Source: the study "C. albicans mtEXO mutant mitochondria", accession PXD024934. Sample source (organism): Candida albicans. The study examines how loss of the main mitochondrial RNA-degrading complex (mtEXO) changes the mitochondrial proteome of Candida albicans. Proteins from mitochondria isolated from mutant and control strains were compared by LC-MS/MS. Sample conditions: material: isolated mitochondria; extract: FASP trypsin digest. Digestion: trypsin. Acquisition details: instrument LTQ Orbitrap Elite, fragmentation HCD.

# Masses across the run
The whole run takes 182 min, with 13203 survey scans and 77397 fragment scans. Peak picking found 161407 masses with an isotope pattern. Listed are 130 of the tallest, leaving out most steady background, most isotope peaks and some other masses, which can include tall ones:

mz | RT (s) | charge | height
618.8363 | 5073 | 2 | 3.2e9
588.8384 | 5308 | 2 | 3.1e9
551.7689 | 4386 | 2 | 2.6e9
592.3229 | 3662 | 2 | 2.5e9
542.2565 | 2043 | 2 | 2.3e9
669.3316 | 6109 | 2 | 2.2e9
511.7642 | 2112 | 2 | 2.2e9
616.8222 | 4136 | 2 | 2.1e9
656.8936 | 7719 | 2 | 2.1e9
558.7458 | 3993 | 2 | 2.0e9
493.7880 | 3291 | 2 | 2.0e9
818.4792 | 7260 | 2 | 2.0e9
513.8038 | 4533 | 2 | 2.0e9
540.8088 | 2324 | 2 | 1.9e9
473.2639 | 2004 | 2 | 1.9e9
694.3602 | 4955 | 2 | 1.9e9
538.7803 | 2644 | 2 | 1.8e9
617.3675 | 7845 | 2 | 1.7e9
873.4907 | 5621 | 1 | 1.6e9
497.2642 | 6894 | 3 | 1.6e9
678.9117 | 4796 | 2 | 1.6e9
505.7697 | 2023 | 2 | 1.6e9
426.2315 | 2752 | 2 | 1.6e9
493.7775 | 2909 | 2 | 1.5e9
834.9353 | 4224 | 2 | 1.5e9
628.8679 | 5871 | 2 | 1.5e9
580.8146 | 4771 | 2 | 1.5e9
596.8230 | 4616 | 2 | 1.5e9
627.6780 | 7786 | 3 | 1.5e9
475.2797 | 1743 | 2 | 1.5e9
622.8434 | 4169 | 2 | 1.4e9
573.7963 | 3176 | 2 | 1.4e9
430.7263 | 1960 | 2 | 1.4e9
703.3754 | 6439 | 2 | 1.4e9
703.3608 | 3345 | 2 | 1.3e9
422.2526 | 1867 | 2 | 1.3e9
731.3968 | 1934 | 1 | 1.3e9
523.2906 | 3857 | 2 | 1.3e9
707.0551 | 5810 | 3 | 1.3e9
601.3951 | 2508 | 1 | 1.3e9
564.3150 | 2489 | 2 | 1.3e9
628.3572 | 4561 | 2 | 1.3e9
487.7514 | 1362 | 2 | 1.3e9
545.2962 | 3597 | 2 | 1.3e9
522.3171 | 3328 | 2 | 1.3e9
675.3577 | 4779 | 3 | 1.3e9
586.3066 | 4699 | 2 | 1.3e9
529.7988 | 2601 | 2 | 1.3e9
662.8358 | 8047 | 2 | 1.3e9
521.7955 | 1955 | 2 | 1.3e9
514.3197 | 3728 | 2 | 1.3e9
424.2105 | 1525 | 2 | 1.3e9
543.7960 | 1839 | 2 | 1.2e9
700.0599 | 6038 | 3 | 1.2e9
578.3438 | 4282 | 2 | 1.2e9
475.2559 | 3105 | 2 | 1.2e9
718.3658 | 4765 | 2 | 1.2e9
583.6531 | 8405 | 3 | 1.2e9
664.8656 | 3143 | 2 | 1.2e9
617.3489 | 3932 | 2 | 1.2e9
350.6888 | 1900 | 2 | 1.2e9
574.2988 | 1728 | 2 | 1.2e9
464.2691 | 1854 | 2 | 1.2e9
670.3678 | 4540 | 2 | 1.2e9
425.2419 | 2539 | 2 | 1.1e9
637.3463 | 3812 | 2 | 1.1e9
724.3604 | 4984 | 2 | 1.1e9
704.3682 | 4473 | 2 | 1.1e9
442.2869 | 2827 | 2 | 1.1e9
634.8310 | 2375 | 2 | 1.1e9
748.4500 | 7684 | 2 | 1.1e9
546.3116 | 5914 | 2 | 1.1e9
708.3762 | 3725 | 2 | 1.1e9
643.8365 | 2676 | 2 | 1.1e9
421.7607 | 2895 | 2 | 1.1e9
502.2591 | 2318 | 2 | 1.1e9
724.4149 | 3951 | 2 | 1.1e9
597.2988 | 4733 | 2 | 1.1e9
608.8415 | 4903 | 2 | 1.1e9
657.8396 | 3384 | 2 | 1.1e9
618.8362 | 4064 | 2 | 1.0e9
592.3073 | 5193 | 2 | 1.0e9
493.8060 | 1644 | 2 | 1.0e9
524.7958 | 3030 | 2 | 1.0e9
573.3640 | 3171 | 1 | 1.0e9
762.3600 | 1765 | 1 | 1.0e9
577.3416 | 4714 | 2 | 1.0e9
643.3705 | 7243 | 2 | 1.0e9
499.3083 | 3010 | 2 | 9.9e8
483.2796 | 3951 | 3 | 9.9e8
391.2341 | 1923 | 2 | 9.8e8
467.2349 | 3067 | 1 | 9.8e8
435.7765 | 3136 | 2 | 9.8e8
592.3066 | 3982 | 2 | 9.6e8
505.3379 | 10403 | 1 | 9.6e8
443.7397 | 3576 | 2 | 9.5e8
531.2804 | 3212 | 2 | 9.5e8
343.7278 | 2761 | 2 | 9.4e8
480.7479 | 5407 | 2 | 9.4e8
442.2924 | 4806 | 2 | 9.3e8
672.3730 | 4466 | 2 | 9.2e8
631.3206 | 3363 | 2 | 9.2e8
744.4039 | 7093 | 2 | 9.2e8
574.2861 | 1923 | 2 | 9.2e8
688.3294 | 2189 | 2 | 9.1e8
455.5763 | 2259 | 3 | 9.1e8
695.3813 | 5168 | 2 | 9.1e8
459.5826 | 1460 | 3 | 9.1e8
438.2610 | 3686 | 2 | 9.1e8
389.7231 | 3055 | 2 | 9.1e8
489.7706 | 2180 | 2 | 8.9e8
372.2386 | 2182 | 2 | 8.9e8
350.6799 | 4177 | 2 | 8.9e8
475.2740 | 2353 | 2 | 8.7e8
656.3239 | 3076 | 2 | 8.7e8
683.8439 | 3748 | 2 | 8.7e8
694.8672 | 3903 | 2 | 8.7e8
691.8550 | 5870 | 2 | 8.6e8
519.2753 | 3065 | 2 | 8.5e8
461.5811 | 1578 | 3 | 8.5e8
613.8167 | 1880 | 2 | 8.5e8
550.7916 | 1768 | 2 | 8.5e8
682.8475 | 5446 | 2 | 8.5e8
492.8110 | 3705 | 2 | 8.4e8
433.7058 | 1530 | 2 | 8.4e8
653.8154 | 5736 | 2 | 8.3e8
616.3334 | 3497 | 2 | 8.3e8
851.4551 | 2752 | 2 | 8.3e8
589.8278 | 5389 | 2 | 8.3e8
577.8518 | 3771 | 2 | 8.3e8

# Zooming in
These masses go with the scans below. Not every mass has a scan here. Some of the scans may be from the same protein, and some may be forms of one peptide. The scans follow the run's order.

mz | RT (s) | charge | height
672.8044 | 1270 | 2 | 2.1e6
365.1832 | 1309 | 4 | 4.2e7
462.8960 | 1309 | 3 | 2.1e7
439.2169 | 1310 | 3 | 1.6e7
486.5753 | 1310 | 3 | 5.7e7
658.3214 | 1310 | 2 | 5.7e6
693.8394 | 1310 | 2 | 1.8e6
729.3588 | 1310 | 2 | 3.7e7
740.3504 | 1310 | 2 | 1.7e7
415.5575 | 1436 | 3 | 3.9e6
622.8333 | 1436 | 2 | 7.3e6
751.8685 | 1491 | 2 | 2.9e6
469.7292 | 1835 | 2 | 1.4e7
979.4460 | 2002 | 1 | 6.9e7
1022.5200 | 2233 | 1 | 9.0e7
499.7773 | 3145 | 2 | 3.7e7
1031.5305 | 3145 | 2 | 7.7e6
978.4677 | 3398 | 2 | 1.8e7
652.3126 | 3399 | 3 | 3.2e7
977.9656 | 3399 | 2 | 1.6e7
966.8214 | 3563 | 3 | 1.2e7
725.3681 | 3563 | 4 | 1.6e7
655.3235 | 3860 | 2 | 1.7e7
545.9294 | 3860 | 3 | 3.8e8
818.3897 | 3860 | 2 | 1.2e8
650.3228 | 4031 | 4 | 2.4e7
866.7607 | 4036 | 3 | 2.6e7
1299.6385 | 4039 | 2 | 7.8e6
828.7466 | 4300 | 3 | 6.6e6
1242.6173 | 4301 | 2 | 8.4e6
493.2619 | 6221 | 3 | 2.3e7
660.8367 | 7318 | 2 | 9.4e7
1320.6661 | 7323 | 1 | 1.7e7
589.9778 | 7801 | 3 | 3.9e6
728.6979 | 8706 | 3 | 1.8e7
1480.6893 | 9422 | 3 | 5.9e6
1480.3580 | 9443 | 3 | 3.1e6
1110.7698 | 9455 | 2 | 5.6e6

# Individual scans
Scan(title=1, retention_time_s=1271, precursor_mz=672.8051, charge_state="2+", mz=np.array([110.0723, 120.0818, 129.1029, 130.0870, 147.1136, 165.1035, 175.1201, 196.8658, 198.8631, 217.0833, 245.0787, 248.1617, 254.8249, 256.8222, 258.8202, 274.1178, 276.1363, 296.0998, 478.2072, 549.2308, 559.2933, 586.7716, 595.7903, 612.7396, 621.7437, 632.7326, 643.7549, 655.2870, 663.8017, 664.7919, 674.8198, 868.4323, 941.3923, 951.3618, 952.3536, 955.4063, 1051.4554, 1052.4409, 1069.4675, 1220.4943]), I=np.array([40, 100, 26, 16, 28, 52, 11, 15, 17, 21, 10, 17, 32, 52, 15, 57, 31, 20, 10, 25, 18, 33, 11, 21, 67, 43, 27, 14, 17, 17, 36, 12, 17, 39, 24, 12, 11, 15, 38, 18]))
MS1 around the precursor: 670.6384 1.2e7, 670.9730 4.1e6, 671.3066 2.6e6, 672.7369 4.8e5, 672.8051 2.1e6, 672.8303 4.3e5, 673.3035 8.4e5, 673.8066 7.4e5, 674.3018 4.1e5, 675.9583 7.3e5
Top candidate: none found

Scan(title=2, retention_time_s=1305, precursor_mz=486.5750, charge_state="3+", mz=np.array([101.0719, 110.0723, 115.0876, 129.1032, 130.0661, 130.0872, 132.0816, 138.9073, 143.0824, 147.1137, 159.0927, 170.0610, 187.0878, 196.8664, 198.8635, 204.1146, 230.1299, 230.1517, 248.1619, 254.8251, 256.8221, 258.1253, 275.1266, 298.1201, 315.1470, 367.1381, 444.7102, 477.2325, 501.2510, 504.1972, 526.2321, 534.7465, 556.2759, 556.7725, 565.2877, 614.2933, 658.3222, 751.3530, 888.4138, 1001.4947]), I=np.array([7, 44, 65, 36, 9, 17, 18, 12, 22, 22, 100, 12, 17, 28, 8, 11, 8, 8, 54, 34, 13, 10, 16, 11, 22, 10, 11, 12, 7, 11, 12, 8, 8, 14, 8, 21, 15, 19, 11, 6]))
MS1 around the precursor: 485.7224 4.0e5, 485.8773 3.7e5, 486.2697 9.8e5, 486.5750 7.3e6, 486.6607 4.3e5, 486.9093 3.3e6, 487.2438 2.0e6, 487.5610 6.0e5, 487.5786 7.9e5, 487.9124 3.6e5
Top candidate: AAWQIHHHNDTK, probability 0.99
Fragment matches:
ion	m/z
immonium Q	101.07
immonium H	110.07
a2	115.09
y1-H2O	129.10
y1-NH3	130.09
b2	143.08
y1	147.11
immonium W	159.09
internal AW-CO	230.13
y2-H2O	230.15
y2	248.16
internal AW	258.13
internal HH	275.13
internal WQ	315.15
internal HND	367.14
y7++	444.71
y4	477.23
y8++	501.25
internal HHND	504.20
internal HHHN	526.23
y9-H2O++	556.28
y9-NH3++	556.77
y9++	565.29
y5	614.29
y10++	658.32
y6	751.35
y7	888.41
y8	1001.49

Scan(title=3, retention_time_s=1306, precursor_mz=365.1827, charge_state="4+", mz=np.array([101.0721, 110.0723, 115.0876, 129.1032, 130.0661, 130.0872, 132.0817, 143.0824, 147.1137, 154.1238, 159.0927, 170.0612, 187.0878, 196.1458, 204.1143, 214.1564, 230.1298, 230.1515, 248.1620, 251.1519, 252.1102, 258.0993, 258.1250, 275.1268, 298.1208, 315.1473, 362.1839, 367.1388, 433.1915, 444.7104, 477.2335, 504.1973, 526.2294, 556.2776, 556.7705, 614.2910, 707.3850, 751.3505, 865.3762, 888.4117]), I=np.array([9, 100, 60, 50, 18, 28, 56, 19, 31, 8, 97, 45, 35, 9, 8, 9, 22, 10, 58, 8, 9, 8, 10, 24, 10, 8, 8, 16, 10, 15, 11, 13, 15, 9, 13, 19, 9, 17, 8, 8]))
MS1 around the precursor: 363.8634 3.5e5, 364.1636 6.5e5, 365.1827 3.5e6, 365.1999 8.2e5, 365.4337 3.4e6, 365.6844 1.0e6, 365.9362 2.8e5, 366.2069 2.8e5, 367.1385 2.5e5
The same neutral mass as scan 2, in a different charge state and at about the same time. The peaks in common include scan 2's b2, y1, y2, y4, y5, y6, y7 and y7++.
Top candidate: AAWQIHHHNDTK, probability 0.99
Fragment matches:
ion	m/z
immonium Q	101.07
immonium H	110.07
a2	115.09
y1-H2O	129.10
y1-NH3	130.09
b2	143.08
y1	147.11
immonium W	159.09
internal AW-CO	230.13
y2-H2O	230.15
y2	248.16
internal IH	251.15
internal HN	252.11
internal AW	258.13
internal HH	275.13
internal WQ	315.15
internal HND	367.14
y7++	444.71
y4	477.23
internal HHND	504.20
internal HHHN	526.23
y9-H2O++	556.28
y9-NH3++	556.77
y5	614.29
y6	751.35
y7	888.41

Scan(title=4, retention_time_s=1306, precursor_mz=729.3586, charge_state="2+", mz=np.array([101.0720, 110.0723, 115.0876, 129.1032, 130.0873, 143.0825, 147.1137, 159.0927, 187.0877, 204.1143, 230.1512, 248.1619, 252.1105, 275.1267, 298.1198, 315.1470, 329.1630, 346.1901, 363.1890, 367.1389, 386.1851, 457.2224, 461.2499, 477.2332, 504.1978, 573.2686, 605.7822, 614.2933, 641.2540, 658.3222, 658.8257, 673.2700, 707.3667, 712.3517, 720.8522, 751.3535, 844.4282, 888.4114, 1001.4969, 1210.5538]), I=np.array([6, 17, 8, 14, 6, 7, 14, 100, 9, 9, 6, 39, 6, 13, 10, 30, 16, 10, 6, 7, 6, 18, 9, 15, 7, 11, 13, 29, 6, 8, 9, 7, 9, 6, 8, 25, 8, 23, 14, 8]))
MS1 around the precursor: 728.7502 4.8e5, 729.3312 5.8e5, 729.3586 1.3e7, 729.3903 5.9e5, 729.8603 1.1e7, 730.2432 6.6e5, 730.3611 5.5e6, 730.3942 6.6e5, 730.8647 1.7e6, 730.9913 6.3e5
The same neutral mass as scan 2, in a different charge state and at about the same time. Shared peaks include that scan's y1, y2, y4, y5, y6, y7, y8 and y10++.
Top candidate: AAWQIHHHNDTK, probability 0.99
Fragment matches:
ion	m/z
immonium Q	101.07
immonium H	110.07
a2	115.09
y1-H2O	129.10
y1-NH3	130.09
b2	143.08
y1	147.11
immonium W	159.09
y2-H2O	230.15
y2	248.16
internal HN	252.11
internal HH	275.13
internal WQ	315.15
b3	329.16
y3	363.19
internal HND	367.14
internal AWQ	386.19
b4	457.22
y4	477.23
internal HHND	504.20
b10++	605.78
y5	614.29
y10++	658.32
y10++ isotope	658.83
b6	707.37
precursor-NH3++	720.85
y6	751.35
b7	844.43
y7	888.41
y8	1001.50
b10	1210.55

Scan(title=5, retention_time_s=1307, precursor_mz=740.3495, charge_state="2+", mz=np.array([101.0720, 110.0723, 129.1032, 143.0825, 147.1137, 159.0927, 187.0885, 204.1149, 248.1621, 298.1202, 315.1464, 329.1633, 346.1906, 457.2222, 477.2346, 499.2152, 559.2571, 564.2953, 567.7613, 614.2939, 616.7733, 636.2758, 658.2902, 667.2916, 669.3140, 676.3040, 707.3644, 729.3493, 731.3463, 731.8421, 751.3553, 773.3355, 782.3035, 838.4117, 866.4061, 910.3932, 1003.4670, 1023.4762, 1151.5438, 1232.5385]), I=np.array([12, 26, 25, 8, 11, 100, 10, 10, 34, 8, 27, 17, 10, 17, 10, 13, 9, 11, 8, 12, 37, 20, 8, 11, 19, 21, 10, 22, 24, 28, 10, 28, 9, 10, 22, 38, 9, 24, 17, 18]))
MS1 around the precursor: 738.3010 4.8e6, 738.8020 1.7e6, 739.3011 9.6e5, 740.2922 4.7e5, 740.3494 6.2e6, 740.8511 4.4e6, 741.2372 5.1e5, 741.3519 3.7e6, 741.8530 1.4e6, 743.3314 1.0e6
Top candidate: unassigned

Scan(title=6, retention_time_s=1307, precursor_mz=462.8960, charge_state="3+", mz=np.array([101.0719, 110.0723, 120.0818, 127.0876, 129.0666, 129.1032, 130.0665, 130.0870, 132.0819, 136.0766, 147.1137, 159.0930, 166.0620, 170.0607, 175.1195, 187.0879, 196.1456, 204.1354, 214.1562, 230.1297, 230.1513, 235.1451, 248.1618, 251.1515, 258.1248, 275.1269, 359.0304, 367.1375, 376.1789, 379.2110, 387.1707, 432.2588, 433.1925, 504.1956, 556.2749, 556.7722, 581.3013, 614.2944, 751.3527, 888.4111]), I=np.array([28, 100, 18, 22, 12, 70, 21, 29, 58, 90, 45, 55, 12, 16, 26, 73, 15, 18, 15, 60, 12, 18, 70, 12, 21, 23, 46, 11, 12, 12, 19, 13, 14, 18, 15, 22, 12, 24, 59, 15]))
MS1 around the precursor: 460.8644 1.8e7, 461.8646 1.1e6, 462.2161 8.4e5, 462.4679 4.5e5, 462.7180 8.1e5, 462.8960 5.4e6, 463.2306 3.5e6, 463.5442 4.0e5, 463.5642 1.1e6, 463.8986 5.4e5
Relative to scan 3, this peptide measures about 71.04 Da lighter. The two peak together, so the shorter may have broken off the longer in the ion source. Shared peaks include scan 3's y1, y2, y5, y6 and y7.
Top candidate: AWQIHHHNDTK, probability 0.98
Fragment matches:
ion	m/z
immonium Q	101.07
immonium H	110.07
y1-H2O	129.10
y1-NH3	130.09
y1	147.11
immonium W	159.09
a2	230.13
y2-H2O	230.15
y2	248.16
internal IH	251.15
b2	258.12
internal HH	275.13
internal HND	367.14
y6++	376.18
internal QIH	379.21
internal HHND	504.20
y9-H2O++	556.27
y9-NH3++	556.77
y5	614.29
y6	751.35
y7	888.41

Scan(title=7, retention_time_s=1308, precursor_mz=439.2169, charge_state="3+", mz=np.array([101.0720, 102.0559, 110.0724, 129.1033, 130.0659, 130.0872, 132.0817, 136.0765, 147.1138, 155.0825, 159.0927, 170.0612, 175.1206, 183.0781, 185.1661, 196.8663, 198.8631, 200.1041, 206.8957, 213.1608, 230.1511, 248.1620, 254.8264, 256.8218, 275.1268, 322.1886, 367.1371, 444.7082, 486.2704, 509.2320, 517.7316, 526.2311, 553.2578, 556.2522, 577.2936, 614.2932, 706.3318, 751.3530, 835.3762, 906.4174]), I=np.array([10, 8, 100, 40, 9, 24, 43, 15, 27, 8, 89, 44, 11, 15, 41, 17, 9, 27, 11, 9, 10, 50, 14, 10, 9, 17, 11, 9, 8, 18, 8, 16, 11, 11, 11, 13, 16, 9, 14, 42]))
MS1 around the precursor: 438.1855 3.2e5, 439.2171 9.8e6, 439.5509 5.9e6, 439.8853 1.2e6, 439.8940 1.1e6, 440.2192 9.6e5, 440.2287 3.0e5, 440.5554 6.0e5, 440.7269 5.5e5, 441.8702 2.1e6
Against scan 6, the neutral mass is about 71.04 Da lighter. The two peak together, so the shorter may have broken off the longer in the ion source. Shared peaks include scan 6's y1, y2, y5 and y6.
Top candidate: WQIHHHNDTK, probability 0.99
Fragment matches:
ion	m/z
immonium Q	101.07
immonium H	110.07
y1-H2O	129.10
y1-NH3	130.09
y1	147.11
immonium W	159.09
y2-H2O	230.15
y2	248.16
internal HH	275.13
internal HND	367.14
y7++	444.71
b8-NH3++	526.23
y5	614.29
y6	751.35

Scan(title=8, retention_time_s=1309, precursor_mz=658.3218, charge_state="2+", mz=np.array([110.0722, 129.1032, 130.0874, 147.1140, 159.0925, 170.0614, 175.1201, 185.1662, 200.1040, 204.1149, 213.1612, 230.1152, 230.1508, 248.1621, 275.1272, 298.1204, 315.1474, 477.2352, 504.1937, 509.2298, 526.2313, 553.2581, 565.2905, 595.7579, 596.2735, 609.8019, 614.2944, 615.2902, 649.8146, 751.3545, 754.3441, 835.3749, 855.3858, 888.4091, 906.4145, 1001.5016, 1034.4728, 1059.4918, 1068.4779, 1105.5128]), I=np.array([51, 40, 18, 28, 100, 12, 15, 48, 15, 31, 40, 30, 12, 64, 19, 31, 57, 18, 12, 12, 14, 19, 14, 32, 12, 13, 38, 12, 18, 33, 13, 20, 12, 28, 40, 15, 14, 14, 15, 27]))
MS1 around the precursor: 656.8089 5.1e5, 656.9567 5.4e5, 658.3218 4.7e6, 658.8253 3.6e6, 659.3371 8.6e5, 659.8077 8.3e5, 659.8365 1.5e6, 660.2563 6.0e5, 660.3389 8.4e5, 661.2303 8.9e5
Same neutral mass as scan 7, in a different charge state and at about the same time. Shared peaks include scan 7's y1, y2, y5 and y6.
Top candidate: WQIHHHNDTK, probability 0.99
Fragment matches:
ion	m/z
immonium H	110.07
y1-H2O	129.10
y1-NH3	130.09
y1	147.11
immonium W	159.09
y2-H2O	230.15
y2	248.16
internal HH	275.13
b2-NH3	298.12
b2	315.15
y4	477.24
b8-NH3++	526.23
b4	565.29
y5	614.29
precursor-NH3++	649.81
y6	751.35
y7	888.41
y8	1001.50
b8	1068.48

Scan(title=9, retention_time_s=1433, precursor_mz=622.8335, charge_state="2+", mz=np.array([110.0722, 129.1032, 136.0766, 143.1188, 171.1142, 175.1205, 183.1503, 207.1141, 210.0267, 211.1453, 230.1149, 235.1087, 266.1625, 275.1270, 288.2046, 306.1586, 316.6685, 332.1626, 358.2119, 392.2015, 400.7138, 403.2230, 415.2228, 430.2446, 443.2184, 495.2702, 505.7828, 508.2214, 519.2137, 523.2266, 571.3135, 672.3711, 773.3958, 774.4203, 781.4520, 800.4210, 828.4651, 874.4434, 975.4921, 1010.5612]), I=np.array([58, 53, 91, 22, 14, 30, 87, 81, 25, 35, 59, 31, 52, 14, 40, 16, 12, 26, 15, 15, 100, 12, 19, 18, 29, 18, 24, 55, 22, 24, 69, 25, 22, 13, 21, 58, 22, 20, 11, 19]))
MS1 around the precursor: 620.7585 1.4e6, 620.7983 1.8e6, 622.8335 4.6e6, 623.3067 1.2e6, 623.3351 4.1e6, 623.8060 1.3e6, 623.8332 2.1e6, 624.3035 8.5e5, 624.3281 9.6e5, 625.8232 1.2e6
Top candidate: AYPLPAHHKPN, probability 0.99
Fragment matches:
ion	m/z
immonium H	110.07
immonium Y	136.08
internal PL-CO	183.15
a2	207.11
internal PL	211.15
y2	230.11
b2	235.11
internal HK	266.16
internal HH	275.13
internal PAH	306.16
y5++	316.67
b3	332.16
y3	358.21
y7-NH3++	392.20
y7++	400.71
internal HHK	403.22
internal PAHH	443.22
y4	495.27
y9++	505.78
internal PAHHK	571.31
y7	800.42
y9	1010.56

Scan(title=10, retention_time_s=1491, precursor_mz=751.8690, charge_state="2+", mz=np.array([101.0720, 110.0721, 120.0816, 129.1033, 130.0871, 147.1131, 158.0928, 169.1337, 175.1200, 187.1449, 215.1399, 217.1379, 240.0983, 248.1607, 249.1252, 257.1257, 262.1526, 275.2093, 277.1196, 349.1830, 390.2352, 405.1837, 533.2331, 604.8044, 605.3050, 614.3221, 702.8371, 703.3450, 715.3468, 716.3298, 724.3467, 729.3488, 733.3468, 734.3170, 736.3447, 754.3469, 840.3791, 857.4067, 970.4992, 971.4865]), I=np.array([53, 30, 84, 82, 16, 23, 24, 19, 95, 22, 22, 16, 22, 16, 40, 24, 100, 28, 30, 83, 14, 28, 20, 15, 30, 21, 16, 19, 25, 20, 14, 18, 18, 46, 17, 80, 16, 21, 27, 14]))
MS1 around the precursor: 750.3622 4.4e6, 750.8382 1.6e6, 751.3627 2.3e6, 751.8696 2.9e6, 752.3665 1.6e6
Top candidate: FEQQIQDHQTTK, probability 0.99
Fragment matches:
ion	m/z
immonium Q	101.07
immonium H	110.07
immonium F	120.08
y1-H2O	129.10
y1-NH3	130.09
y1	147.11
y2	248.16
a2	249.13
b2	277.12
b3	405.18
b4	533.23
y10-H2O++	604.80
y10-NH3++	605.31
y5	614.32
y6	729.35
y7-NH3	840.38
y7	857.41
y8	970.50

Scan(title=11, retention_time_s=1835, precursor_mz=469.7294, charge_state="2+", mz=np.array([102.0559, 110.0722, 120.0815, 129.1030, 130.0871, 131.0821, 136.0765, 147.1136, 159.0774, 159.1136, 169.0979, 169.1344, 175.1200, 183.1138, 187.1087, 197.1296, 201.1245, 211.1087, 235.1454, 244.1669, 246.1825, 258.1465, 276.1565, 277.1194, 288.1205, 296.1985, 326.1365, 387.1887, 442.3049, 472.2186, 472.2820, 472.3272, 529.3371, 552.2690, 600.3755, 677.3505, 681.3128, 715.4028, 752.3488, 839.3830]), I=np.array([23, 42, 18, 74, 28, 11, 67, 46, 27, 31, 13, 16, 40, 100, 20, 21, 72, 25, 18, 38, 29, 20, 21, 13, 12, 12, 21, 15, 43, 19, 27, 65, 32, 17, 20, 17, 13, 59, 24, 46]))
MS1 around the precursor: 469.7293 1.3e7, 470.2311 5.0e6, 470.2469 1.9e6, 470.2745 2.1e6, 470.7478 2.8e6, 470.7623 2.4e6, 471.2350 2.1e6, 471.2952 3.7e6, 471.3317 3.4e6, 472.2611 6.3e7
Top candidate: VSAEFEEK, probability 0.99
Fragment matches:
ion	m/z
immonium E	102.06
immonium F	120.08
y1-H2O	129.10
y1-NH3	130.09
y1	147.11
a2	159.11
b2-H2O	169.10
b2	187.11
b3	258.15
y2	276.16
internal SAE	288.12
b4	387.19
y4	552.27
y5	681.31
y6	752.35
y7	839.38

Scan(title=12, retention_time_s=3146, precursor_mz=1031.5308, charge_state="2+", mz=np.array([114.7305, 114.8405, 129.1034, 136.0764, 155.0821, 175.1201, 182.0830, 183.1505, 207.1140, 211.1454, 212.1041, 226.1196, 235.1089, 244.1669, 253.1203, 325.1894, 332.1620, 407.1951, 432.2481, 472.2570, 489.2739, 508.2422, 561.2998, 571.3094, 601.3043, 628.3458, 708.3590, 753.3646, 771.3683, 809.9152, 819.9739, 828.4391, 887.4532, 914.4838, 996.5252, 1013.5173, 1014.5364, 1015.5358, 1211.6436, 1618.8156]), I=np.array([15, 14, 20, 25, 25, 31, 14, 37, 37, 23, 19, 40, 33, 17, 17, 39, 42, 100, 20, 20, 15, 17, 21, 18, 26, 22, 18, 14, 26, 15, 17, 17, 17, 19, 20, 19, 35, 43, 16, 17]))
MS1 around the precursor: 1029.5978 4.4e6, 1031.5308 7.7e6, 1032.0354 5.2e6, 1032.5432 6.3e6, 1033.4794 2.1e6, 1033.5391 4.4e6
Compared with scan 9, this peptide measures about 817.39 Da heavier. Recurring here: scan 9's b2 and b3. Moved by the same mass, divided by the ion's charge: scan 9's y9++ to 914.48 (y17++ here).
Top candidate: AYPLPAHHKPNLTNTPGAY, probability 0.90
Fragment matches:
ion	m/z
immonium Y	136.08
y1	182.08
a2	207.11
internal PGA	226.12
b2	235.11
y2	253.12
internal PNL	325.19
b3	332.16
y4	407.20
y5	508.24
internal PAHHK	571.31
b15++	828.44
b8	887.45
y17++	914.48

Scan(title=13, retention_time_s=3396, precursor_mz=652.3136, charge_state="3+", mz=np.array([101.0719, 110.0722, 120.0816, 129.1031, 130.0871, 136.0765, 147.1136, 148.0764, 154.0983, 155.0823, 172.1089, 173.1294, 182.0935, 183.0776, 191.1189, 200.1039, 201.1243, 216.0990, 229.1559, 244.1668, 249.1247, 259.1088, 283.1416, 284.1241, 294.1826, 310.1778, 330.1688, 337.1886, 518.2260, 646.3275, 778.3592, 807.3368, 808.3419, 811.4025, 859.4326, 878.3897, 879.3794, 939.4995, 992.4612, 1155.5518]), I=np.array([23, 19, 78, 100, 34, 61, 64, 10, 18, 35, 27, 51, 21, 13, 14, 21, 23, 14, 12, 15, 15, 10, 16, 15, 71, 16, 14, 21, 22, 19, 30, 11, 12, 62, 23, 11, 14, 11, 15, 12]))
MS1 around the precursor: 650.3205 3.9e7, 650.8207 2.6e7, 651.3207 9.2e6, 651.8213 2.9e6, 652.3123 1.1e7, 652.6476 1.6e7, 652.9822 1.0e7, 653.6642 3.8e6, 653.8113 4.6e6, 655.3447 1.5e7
Top candidate: QATVGDNNTDKPGTFDFK, probability 0.90
Fragment matches:
ion	m/z
a1	101.07
immonium F	120.08
y1-H2O	129.10
y1-NH3	130.09
y1	147.11
internal PG	155.08
a2	172.11
internal TV-CO	173.13
b2-H2O	182.09
b2-NH3	183.08
b2	200.10
internal TV	201.12
internal NT	216.10
internal TF	249.12
b3-H2O	283.14
b3-NH3	284.12
y2	294.18
internal PGTFD	518.23
y14++	778.36
y7	811.40
y8	939.50

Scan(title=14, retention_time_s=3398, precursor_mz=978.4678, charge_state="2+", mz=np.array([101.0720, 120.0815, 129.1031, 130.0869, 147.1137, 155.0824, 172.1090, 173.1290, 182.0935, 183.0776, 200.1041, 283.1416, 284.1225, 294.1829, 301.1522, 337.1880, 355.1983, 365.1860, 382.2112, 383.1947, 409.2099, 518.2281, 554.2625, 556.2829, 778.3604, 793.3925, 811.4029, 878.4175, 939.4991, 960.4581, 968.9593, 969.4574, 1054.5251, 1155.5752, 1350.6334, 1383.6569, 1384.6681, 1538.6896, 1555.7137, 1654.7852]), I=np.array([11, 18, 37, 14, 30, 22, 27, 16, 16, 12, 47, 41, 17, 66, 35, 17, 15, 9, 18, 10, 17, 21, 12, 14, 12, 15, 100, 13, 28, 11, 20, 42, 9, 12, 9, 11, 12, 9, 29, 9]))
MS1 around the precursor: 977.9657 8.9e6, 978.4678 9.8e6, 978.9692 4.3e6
Top candidate: QATVGDNNTDKPGTFDFK via the M+1 peak, probability 0.99
Fragment matches:
ion	m/z
a1	101.07
immonium F	120.08
y1-H2O	129.10
y1-NH3	130.09
y1	147.11
internal PG	155.08
a2	172.11
b2-H2O	182.09
b2-NH3	183.08
b2	200.10
b3-H2O	283.14
b3-NH3	284.12
y2	294.18
b3	301.15
b4-H2O	382.21
b4-NH3	383.19
y3	409.21
internal PGTFD	518.23
b6-H2O	554.26
y4	556.28
y14++	778.36
y7-H2O	793.39
y7	811.40
y16++	878.42
y8	939.50
precursor-H2O++	968.96
precursor-NH3++	969.46
y9	1054.53
y10	1155.58
y12	1383.66
y12 isotope	1384.67
y14-NH3	1538.69
y14	1555.71
y15	1654.79

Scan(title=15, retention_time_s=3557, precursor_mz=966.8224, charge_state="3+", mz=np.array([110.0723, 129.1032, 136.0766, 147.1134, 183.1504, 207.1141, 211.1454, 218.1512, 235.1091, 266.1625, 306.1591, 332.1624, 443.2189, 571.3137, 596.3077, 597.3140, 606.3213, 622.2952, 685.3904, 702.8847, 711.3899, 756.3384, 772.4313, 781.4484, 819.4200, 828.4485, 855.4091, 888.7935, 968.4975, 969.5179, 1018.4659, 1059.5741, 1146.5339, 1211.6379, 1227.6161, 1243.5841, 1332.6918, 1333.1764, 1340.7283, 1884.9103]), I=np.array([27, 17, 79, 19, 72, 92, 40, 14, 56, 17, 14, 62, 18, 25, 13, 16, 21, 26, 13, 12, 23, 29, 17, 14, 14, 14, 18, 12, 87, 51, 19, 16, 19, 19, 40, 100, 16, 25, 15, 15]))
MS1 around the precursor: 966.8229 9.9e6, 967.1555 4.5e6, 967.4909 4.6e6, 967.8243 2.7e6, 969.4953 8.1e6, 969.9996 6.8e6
Compared with scan 12, the neutral mass is about 836.40 Da heavier. The peaks in common include that scan's b2, b3 and b15++. Shifted by that mass: scan 12's y1 to 1018.47 (y8 here), y4 to 1243.58 (y11 here).
Top candidate: AYPLPAHHKPNLTNTPGAYVC(+57.02)YNTAK, probability 0.90
Fragment matches:
ion	m/z
immonium H	110.07
y1-H2O	129.10
immonium Y	136.08
y1	147.11
internal PL-CO	183.15
a2	207.11
internal PL	211.15
y2	218.15
b2	235.11
internal HK	266.16
internal PAH	306.16
b3	332.16
internal PAHH	443.22
internal PAHHK	571.31
y5	596.31
y11++	622.30
y6	756.34
b15++	828.45
y7	855.41
y24+++	888.79
y8	1018.47
y10	1146.53
y22++	1227.62
y11	1243.58

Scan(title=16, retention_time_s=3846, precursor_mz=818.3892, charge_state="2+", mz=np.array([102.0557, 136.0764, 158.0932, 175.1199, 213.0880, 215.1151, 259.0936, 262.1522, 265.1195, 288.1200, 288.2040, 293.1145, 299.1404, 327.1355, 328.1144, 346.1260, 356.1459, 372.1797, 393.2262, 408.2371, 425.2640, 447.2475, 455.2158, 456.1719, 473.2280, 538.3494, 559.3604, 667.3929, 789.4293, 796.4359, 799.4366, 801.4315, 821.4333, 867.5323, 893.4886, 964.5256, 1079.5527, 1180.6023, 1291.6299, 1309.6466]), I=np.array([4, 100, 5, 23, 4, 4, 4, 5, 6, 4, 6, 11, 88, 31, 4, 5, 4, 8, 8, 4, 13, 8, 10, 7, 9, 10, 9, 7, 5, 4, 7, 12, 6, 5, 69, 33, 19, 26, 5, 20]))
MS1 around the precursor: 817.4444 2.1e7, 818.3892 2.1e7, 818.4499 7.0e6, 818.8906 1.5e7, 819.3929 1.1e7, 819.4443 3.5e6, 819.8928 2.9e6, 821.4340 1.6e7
Top candidate: YYETDAPEEIHLR, probability 0.99
Fragment matches:
ion	m/z
immonium E	102.06
immonium Y	136.08
y1-NH3	158.09
y1	175.12
internal EE	259.09
internal YE-CO	265.12
internal TDA	288.12
y2	288.20
internal YE	293.11
a2	299.14
b2	327.14
internal ETD-H2O	328.11
internal ETD	346.13
internal PEE	356.15
internal EEI	372.18
y3-NH3	408.24
y3	425.26
y7++	447.25
y4	538.35
y5	667.39
y6	796.44
y7	893.49
y8	964.53
y9	1079.55
y10	1180.60
y11-H2O	1291.63
y11	1309.65

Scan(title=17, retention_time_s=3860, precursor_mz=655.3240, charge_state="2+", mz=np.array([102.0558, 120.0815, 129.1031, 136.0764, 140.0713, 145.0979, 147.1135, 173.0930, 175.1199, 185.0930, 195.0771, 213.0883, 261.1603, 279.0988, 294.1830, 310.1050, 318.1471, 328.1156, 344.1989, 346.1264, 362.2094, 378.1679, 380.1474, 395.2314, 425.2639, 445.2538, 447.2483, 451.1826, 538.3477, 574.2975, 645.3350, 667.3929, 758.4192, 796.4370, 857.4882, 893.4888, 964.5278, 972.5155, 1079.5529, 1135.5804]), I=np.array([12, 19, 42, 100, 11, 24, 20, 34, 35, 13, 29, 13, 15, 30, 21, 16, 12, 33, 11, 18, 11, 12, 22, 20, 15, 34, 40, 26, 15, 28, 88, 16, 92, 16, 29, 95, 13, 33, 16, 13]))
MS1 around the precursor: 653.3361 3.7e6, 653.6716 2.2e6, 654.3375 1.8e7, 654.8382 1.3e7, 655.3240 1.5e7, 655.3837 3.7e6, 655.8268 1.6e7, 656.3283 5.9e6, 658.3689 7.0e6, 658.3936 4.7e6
Compared with scan 16, this peptide measures about 326.13 Da lighter. The two peak together, so the shorter may have broken off the longer in the ion source. Recurring here: scan 16's y3, y4, y5, y6, y7, y7++, y8 and y9.
Top candidate: ETDAPEEIHLR, probability 0.99
Fragment matches:
ion	m/z
a1	102.06
y1	175.12
b2-H2O	213.09
b3-H2O	328.12
b3	346.13
y3	425.26
y7++	447.25
y4	538.35
y5	667.39
y6	796.44
y7	893.49
y8	964.53
y9	1079.55

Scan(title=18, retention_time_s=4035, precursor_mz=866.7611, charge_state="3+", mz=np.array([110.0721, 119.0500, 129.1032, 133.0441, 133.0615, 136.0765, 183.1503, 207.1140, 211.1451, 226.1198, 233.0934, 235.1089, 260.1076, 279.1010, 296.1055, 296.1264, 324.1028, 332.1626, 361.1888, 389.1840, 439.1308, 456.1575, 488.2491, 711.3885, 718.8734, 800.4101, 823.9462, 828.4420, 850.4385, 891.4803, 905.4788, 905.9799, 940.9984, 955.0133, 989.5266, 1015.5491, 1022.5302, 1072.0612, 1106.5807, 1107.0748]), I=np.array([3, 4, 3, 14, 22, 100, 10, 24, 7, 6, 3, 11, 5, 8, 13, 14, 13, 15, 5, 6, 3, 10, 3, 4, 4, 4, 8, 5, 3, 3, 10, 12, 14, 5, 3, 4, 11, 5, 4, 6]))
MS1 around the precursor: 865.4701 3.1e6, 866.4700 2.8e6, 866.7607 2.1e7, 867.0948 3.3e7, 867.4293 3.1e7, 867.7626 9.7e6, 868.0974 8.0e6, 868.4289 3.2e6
Against scan 15, the neutral mass is about 300.18 Da lighter. The peaks in common include scan 15's b2, b3 and b15++. Moved by the same mass: scan 15's y5 to 296.13 (y2 here), y6 to 456.16 (y3 here).
Top candidate: AYPLPAHHKPNLTNTPGAYVC(+57.02)YN, probability 0.90
Fragment matches:
ion	m/z
immonium H	110.07
immonium C(cam)	133.04
y1	133.06
immonium Y	136.08
internal PL-CO	183.15
a2	207.11
internal PL	211.15
internal PGA	226.12
b2	235.11
internal VC(+57.02)	260.11
y2-NH3	279.10
internal C(+57.02)Y-CO	296.11
y2	296.13
internal C(+57.02)Y	324.10
b3	332.16
internal PGAY	389.18
y3-NH3	439.13
y3	456.16
b15++	828.44
b17++	905.48
b17++ isotope	905.98
b18++	941.00
b9	1015.55
b19++	1022.53
b20++	1072.06

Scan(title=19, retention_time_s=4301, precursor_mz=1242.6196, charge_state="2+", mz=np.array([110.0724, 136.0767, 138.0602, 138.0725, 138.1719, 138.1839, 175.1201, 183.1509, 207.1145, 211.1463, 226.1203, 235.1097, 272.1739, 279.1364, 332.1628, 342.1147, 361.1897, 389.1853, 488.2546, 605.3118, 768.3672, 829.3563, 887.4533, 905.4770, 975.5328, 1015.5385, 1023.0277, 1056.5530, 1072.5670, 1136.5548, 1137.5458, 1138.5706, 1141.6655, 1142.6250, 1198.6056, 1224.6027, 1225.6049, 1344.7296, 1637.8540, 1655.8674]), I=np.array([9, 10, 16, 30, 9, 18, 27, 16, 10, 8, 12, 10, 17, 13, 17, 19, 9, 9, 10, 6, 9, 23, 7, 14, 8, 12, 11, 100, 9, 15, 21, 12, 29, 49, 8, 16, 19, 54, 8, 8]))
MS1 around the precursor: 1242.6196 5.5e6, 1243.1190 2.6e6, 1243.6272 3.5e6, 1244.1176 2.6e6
Relative to scan 18, the neutral mass is about 114.04 Da lighter. Recurring here: scan 18's b2, b3, b9 and b17++. Shifted by that mass: scan 18's y3 to 342.11 (y2 here).
Top candidate: AYPLPAHHKPNLTNTPGAYVC(+57.02)Y, probability 0.90
Fragment matches:
ion	m/z
immonium H	110.07
immonium Y	136.08
a2	207.11
internal PGA	226.12
b2	235.11
b3	332.16
y2	342.11
internal PGAY	389.19
internal PGAYV	488.25
b11-NH3++	605.31
y7	829.36
b8	887.45
b17++	905.48
b9	1015.54
b15-H2O	1637.85
b15	1655.87

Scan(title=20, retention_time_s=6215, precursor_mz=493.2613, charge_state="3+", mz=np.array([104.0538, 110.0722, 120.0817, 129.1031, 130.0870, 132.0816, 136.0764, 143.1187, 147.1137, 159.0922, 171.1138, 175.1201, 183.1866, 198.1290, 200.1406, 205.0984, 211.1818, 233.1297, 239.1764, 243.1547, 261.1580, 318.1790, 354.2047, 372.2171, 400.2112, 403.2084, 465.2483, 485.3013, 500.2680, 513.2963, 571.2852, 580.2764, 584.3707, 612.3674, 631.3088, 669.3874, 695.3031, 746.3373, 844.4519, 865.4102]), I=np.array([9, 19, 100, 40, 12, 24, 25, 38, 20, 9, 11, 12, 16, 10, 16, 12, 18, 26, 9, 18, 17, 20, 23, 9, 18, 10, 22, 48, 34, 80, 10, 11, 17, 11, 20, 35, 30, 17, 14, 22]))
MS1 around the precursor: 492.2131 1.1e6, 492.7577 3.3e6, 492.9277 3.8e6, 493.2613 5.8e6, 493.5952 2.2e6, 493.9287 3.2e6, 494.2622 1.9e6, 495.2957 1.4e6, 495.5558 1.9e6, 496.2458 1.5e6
Top candidate: RGWLVGIDDFGNK via the M+1 peak, probability 0.99
Fragment matches:
ion	m/z
immonium F	120.08
y1-H2O	129.10
y1-NH3	130.09
internal GI-CO	143.12
y1	147.11
immonium W	159.09
internal GI	171.11
internal FG	205.10
y4++	233.13
y2	261.16
y3	318.18
a3	372.22
b3	400.21
y4	465.25
a4	485.30
b4	513.30
y5	580.28
a5	584.37
b5	612.37
b6	669.39
y6	695.30
y8	865.41

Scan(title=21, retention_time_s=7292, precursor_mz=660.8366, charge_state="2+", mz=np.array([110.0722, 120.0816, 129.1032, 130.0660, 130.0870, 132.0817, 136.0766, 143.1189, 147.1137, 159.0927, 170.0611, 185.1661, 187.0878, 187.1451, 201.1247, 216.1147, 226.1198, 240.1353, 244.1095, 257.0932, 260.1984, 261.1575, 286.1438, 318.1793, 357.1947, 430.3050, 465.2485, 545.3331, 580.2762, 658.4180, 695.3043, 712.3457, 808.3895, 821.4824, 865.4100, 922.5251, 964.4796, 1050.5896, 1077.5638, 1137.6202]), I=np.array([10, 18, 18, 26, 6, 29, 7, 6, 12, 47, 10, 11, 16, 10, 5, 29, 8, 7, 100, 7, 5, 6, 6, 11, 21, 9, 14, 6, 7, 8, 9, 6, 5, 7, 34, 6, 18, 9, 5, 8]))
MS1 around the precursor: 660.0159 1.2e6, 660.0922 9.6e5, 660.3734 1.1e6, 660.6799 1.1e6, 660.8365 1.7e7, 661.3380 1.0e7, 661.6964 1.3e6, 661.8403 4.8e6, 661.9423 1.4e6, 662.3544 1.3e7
Top candidate: GWLVGIDDFGNK, probability 0.99
Fragment matches:
ion	m/z
immonium F	120.08
y1-H2O	129.10
y1-NH3	130.09
y1	147.11
immonium W	159.09
a2	216.11
b2	244.11
y2	261.16
internal GID	286.14
y3	318.18
b3	357.19
y4	465.25
y5	580.28
y6	695.30
y7	808.39
y8	865.41
y9	964.48
y10	1077.56

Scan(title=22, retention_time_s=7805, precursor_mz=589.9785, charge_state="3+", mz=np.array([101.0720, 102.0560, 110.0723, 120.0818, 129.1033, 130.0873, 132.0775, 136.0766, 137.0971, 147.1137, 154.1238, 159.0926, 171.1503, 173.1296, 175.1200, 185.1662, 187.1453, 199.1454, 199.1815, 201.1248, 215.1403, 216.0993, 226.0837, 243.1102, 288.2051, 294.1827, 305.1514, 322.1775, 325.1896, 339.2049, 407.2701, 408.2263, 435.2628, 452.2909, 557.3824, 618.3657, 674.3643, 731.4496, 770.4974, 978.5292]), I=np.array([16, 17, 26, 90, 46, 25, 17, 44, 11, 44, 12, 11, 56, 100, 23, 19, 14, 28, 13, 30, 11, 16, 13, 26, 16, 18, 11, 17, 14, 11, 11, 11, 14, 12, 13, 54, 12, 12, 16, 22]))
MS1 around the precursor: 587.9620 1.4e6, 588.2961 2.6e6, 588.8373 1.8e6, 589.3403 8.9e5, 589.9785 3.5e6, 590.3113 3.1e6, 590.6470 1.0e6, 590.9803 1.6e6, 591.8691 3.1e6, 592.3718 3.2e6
Top candidate: SINQLYDFLHYNIK, probability 0.60
Fragment matches:
ion	m/z
immonium Q	101.07
immonium H	110.07
immonium F	120.08
y1-H2O	129.10
y1-NH3	130.09
immonium Y	136.08
y1	147.11
a2	173.13
b2	201.12
y5	674.36

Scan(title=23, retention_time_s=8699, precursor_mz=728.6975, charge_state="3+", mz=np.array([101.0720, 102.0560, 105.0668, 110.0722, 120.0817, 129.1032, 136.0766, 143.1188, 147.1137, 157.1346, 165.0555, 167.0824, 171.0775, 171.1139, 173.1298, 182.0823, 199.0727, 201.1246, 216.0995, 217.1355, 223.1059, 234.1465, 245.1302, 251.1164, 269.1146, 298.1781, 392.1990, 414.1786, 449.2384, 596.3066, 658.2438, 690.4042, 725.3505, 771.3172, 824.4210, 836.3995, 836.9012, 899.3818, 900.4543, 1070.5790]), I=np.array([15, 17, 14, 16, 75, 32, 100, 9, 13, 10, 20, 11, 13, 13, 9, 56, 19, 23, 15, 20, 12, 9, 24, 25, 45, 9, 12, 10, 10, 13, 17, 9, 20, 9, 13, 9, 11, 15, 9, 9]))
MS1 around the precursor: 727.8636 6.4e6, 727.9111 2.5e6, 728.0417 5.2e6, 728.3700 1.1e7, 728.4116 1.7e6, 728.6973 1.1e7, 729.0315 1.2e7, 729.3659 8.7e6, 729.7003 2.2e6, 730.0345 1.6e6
Top candidate: SQEDAEKEYIDLATELISK via the M+2 peak, probability 0.60
Fragment matches:
ion	m/z
immonium Q	101.07
immonium E	102.06
y1-H2O	129.10
immonium Y	136.08
y1	147.11
b2-NH3	199.07
b2	216.10
y2	234.15
y6	690.40
b7-NH3	771.32
b8-H2O	899.38

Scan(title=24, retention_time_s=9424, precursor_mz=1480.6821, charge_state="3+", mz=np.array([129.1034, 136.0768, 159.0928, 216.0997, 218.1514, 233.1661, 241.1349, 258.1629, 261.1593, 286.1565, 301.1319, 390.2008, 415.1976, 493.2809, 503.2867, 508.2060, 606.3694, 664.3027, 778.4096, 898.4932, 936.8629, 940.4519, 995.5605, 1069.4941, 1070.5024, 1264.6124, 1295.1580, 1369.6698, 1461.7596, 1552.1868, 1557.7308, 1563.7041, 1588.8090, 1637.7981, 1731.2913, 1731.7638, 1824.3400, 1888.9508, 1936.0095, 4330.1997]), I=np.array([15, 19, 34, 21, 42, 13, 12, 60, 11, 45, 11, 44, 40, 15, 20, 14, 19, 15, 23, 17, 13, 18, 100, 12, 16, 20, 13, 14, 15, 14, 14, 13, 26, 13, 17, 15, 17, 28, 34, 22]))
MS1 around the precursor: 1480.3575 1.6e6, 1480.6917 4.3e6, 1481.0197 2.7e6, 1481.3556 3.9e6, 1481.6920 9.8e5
Top candidate: WVEYSQWN(+0.98)QDMSQVEPGWHYWLGYGTNTPPNALIGDAK via the M+1 peak, probability 0.30 / WVEYSQ(+0.98)WNQDMSQVEPGWHYWLGYGTNTPPNALIGDAK via the M+1 peak, probability 0.10 / WVEYSQWNQ(+0.98)DMSQVEPGWHYWLGYGTNTPPNALIGDAK via the M+1 peak, probability 0.05 / WVEYSQWNQDMSQ(+0.98)VEPGWHYWLGYGTNTPPNALIGDAK via the M+1 peak, probability 0.05
Fragment matches under the best match:
ion	m/z
y1-H2O	129.10
immonium Y	136.08
immonium W	159.09
internal SQ	216.10
y2	218.15
a2	258.16
b2	286.16
internal HY	301.13
y4	390.20
b3	415.20
internal PPNAL	493.28
y5	503.29
internal EYSQ	508.21
internal PPNALI	606.37
y9	898.49
y10	995.56
y23++	1264.61
y25-H2O++	1369.67
y16	1588.81

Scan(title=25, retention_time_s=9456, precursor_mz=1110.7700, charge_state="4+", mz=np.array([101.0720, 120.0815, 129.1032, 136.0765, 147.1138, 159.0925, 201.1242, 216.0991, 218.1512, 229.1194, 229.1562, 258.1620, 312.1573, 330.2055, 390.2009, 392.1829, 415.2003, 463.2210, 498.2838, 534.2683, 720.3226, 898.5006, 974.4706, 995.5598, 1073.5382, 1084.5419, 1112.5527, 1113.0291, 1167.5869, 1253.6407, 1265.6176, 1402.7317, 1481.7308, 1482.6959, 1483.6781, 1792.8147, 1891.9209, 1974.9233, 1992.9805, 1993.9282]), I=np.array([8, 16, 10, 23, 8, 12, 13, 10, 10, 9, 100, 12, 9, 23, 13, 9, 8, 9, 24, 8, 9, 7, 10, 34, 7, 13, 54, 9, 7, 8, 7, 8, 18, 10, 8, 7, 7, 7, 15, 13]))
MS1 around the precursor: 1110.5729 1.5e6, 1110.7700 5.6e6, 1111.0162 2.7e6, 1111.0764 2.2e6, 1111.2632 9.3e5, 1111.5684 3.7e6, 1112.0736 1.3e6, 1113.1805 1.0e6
Top candidate: WVEYSQWNQDMSQVEPGWHYWLGYGTNTPPNALIGDAK via the M+2 peak, probability 0.50
Fragment matches:
ion	m/z
immonium Q	101.07
y1-H2O	129.10
immonium Y	136.08
y1	147.11
immonium W	159.09
y2-NH3	201.12
y2	218.15
a2	258.16
y4	390.20
internal VEY	392.18
b3	415.20
y10++	498.28
y9	898.50
y10	995.56

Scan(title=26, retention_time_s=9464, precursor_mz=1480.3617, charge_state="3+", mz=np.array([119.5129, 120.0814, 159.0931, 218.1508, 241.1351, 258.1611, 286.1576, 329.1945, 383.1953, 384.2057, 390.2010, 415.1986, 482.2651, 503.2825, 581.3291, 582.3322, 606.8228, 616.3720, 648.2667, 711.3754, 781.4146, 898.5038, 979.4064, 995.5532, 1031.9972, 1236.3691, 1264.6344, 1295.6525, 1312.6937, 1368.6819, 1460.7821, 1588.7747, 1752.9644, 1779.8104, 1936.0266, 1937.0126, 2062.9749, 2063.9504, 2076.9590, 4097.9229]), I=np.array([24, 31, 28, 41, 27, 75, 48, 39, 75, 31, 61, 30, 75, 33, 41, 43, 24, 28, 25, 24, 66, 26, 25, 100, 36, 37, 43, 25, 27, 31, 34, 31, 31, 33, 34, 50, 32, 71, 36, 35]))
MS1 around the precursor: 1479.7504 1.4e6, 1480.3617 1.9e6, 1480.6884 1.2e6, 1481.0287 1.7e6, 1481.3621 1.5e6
Top candidate: WVEYSQWNQDMSQVEPGWHYWLGYGTNTPPNALIGDAK via the M+1 peak, probability 0.90
Fragment matches:
ion	m/z
immonium W	159.09
y2	218.15
a2	258.16
b2	286.16
internal VEPG	383.20
y4	390.20
b3	415.20
y5	503.28
y6	616.37
y9	898.50
y10	995.55
y23++	1264.63
y16	1588.77
y36++	2076.96

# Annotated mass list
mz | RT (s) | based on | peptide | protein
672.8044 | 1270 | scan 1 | unlabelled | -
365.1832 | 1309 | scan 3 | AAWQIHHHNDTK | Mak10 subunit, NatC N(Alpha)-terminal acetyltransferase family protein (A0A8H6F6I7)
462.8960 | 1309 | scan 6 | AWQIHHHNDTK | Mak10 subunit, NatC N(Alpha)-terminal acetyltransferase family protein (A0A8H6F6I7)
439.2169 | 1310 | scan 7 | WQIHHHNDTK | Mak10 subunit, NatC N(Alpha)-terminal acetyltransferase family protein (A0A8H6F6I7)
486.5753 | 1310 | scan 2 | AAWQIHHHNDTK | Mak10 subunit, NatC N(Alpha)-terminal acetyltransferase family protein (A0A8H6F6I7)
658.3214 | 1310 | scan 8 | WQIHHHNDTK | Mak10 subunit, NatC N(Alpha)-terminal acetyltransferase family protein (A0A8H6F6I7)
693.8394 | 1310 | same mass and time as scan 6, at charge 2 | AWQIHHHNDTK | Mak10 subunit, NatC N(Alpha)-terminal acetyltransferase family protein (A0A8H6F6I7)
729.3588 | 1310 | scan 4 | AAWQIHHHNDTK | Mak10 subunit, NatC N(Alpha)-terminal acetyltransferase family protein (A0A8H6F6I7)
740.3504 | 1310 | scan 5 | unlabelled | -
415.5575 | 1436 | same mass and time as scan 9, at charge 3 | AYPLPAHHKPN | Mak10 subunit, NatC N(Alpha)-terminal acetyltransferase family protein (A0A8H6F6I7)
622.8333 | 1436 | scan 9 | AYPLPAHHKPN | Mak10 subunit, NatC N(Alpha)-terminal acetyltransferase family protein (A0A8H6F6I7)
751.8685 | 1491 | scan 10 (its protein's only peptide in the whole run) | FEQQIQDHQTTK | BMT1 (rests on one peptide)
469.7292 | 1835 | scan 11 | VSAEFEEK | ACB1
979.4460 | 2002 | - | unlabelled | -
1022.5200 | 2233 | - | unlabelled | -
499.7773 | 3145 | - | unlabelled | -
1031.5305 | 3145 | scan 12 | AYPLPAHHKPNLTNTPGAY | Mak10 subunit, NatC N(Alpha)-terminal acetyltransferase family protein (A0A8H6F6I7)
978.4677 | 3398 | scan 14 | QATVGDNNTDKPGTFDFK via the M+1 peak | ACB1
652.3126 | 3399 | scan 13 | QATVGDNNTDKPGTFDFK | ACB1
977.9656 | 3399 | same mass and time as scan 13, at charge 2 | QATVGDNNTDKPGTFDFK | ACB1
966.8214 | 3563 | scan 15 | AYPLPAHHKPNLTNTPGAYVC(+57.02)YNTAK | Mak10 subunit, NatC N(Alpha)-terminal acetyltransferase family protein (A0A8H6F6I7)
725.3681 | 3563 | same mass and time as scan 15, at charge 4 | AYPLPAHHKPNLTNTPGAYVC(+57.02)YNTAK | Mak10 subunit, NatC N(Alpha)-terminal acetyltransferase family protein (A0A8H6F6I7)
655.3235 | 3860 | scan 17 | ETDAPEEIHLR | Mak10 subunit, NatC N(Alpha)-terminal acetyltransferase family protein (A0A8H6F6I7)
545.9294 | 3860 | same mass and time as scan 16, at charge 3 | YYETDAPEEIHLR | Mak10 subunit, NatC N(Alpha)-terminal acetyltransferase family protein (A0A8H6F6I7)
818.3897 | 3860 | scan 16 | YYETDAPEEIHLR | Mak10 subunit, NatC N(Alpha)-terminal acetyltransferase family protein (A0A8H6F6I7)
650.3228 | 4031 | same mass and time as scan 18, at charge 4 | AYPLPAHHKPNLTNTPGAYVC(+57.02)YN | Mak10 subunit, NatC N(Alpha)-terminal acetyltransferase family protein (A0A8H6F6I7)
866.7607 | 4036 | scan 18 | AYPLPAHHKPNLTNTPGAYVC(+57.02)YN | Mak10 subunit, NatC N(Alpha)-terminal acetyltransferase family protein (A0A8H6F6I7)
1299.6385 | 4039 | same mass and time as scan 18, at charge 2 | AYPLPAHHKPNLTNTPGAYVC(+57.02)YN | Mak10 subunit, NatC N(Alpha)-terminal acetyltransferase family protein (A0A8H6F6I7)
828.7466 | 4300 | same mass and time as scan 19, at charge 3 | AYPLPAHHKPNLTNTPGAYVC(+57.02)Y | Mak10 subunit, NatC N(Alpha)-terminal acetyltransferase family protein (A0A8H6F6I7)
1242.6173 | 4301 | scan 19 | AYPLPAHHKPNLTNTPGAYVC(+57.02)Y | Mak10 subunit, NatC N(Alpha)-terminal acetyltransferase family protein (A0A8H6F6I7)
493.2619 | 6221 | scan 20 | RGWLVGIDDFGNK via the M+1 peak | Mak10 subunit, NatC N(Alpha)-terminal acetyltransferase family protein (A0A8H6F6I7)
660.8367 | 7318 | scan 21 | GWLVGIDDFGNK | Mak10 subunit, NatC N(Alpha)-terminal acetyltransferase family protein (A0A8H6F6I7)
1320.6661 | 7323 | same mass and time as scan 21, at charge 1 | GWLVGIDDFGNK | Mak10 subunit, NatC N(Alpha)-terminal acetyltransferase family protein (A0A8H6F6I7)
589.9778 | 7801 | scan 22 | SINQLYDFLHYNIK (uncertain) | Mak10 subunit, NatC N(Alpha)-terminal acetyltransferase family protein (A0A8H6F6I7), if the peptide is right
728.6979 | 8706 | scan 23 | SQEDAEKEYIDLATELISK via the M+2 peak (uncertain) | ACB1, if the peptide is right
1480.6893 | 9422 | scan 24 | WVEYSQWN(+0.98)QDMSQVEPGWHYWLGYGTNTPPNALIGDAK via the M+1 peak (only a guess) | Mak10 subunit, NatC N(Alpha)-terminal acetyltransferase family protein (A0A8H6F6I7), if the peptide is right
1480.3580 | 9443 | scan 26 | WVEYSQWNQDMSQVEPGWHYWLGYGTNTPPNALIGDAK via the M+1 peak | Mak10 subunit, NatC N(Alpha)-terminal acetyltransferase family protein (A0A8H6F6I7)
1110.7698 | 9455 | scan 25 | WVEYSQWNQDMSQVEPGWHYWLGYGTNTPPNALIGDAK via the M+2 peak (only a guess) | Mak10 subunit, NatC N(Alpha)-terminal acetyltransferase family protein (A0A8H6F6I7), if the peptide is right

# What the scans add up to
- Scans 2, 3, 4, 6, 7, 8, 9, 12, 15, 16, 17, 18, 19, 20, 21 and 26: 13 peptides of Mak10 subunit, NatC N(Alpha)-terminal acetyltransferase family protein (FOB64_000543, A0A8H6F6I7). These scans cover residues 767-804, 807-844 and 848-873 of its 887 residues. Scans 22, 24 and 25 may belong here too.
- Scans 11, 13 and 14: 2 peptides of Long-chain fatty acid transporter (ACB1, A0A1D8PQN3). These scans cover residues 2-9 and 34-51 of its 86 residues. Scan 23 may belong here too.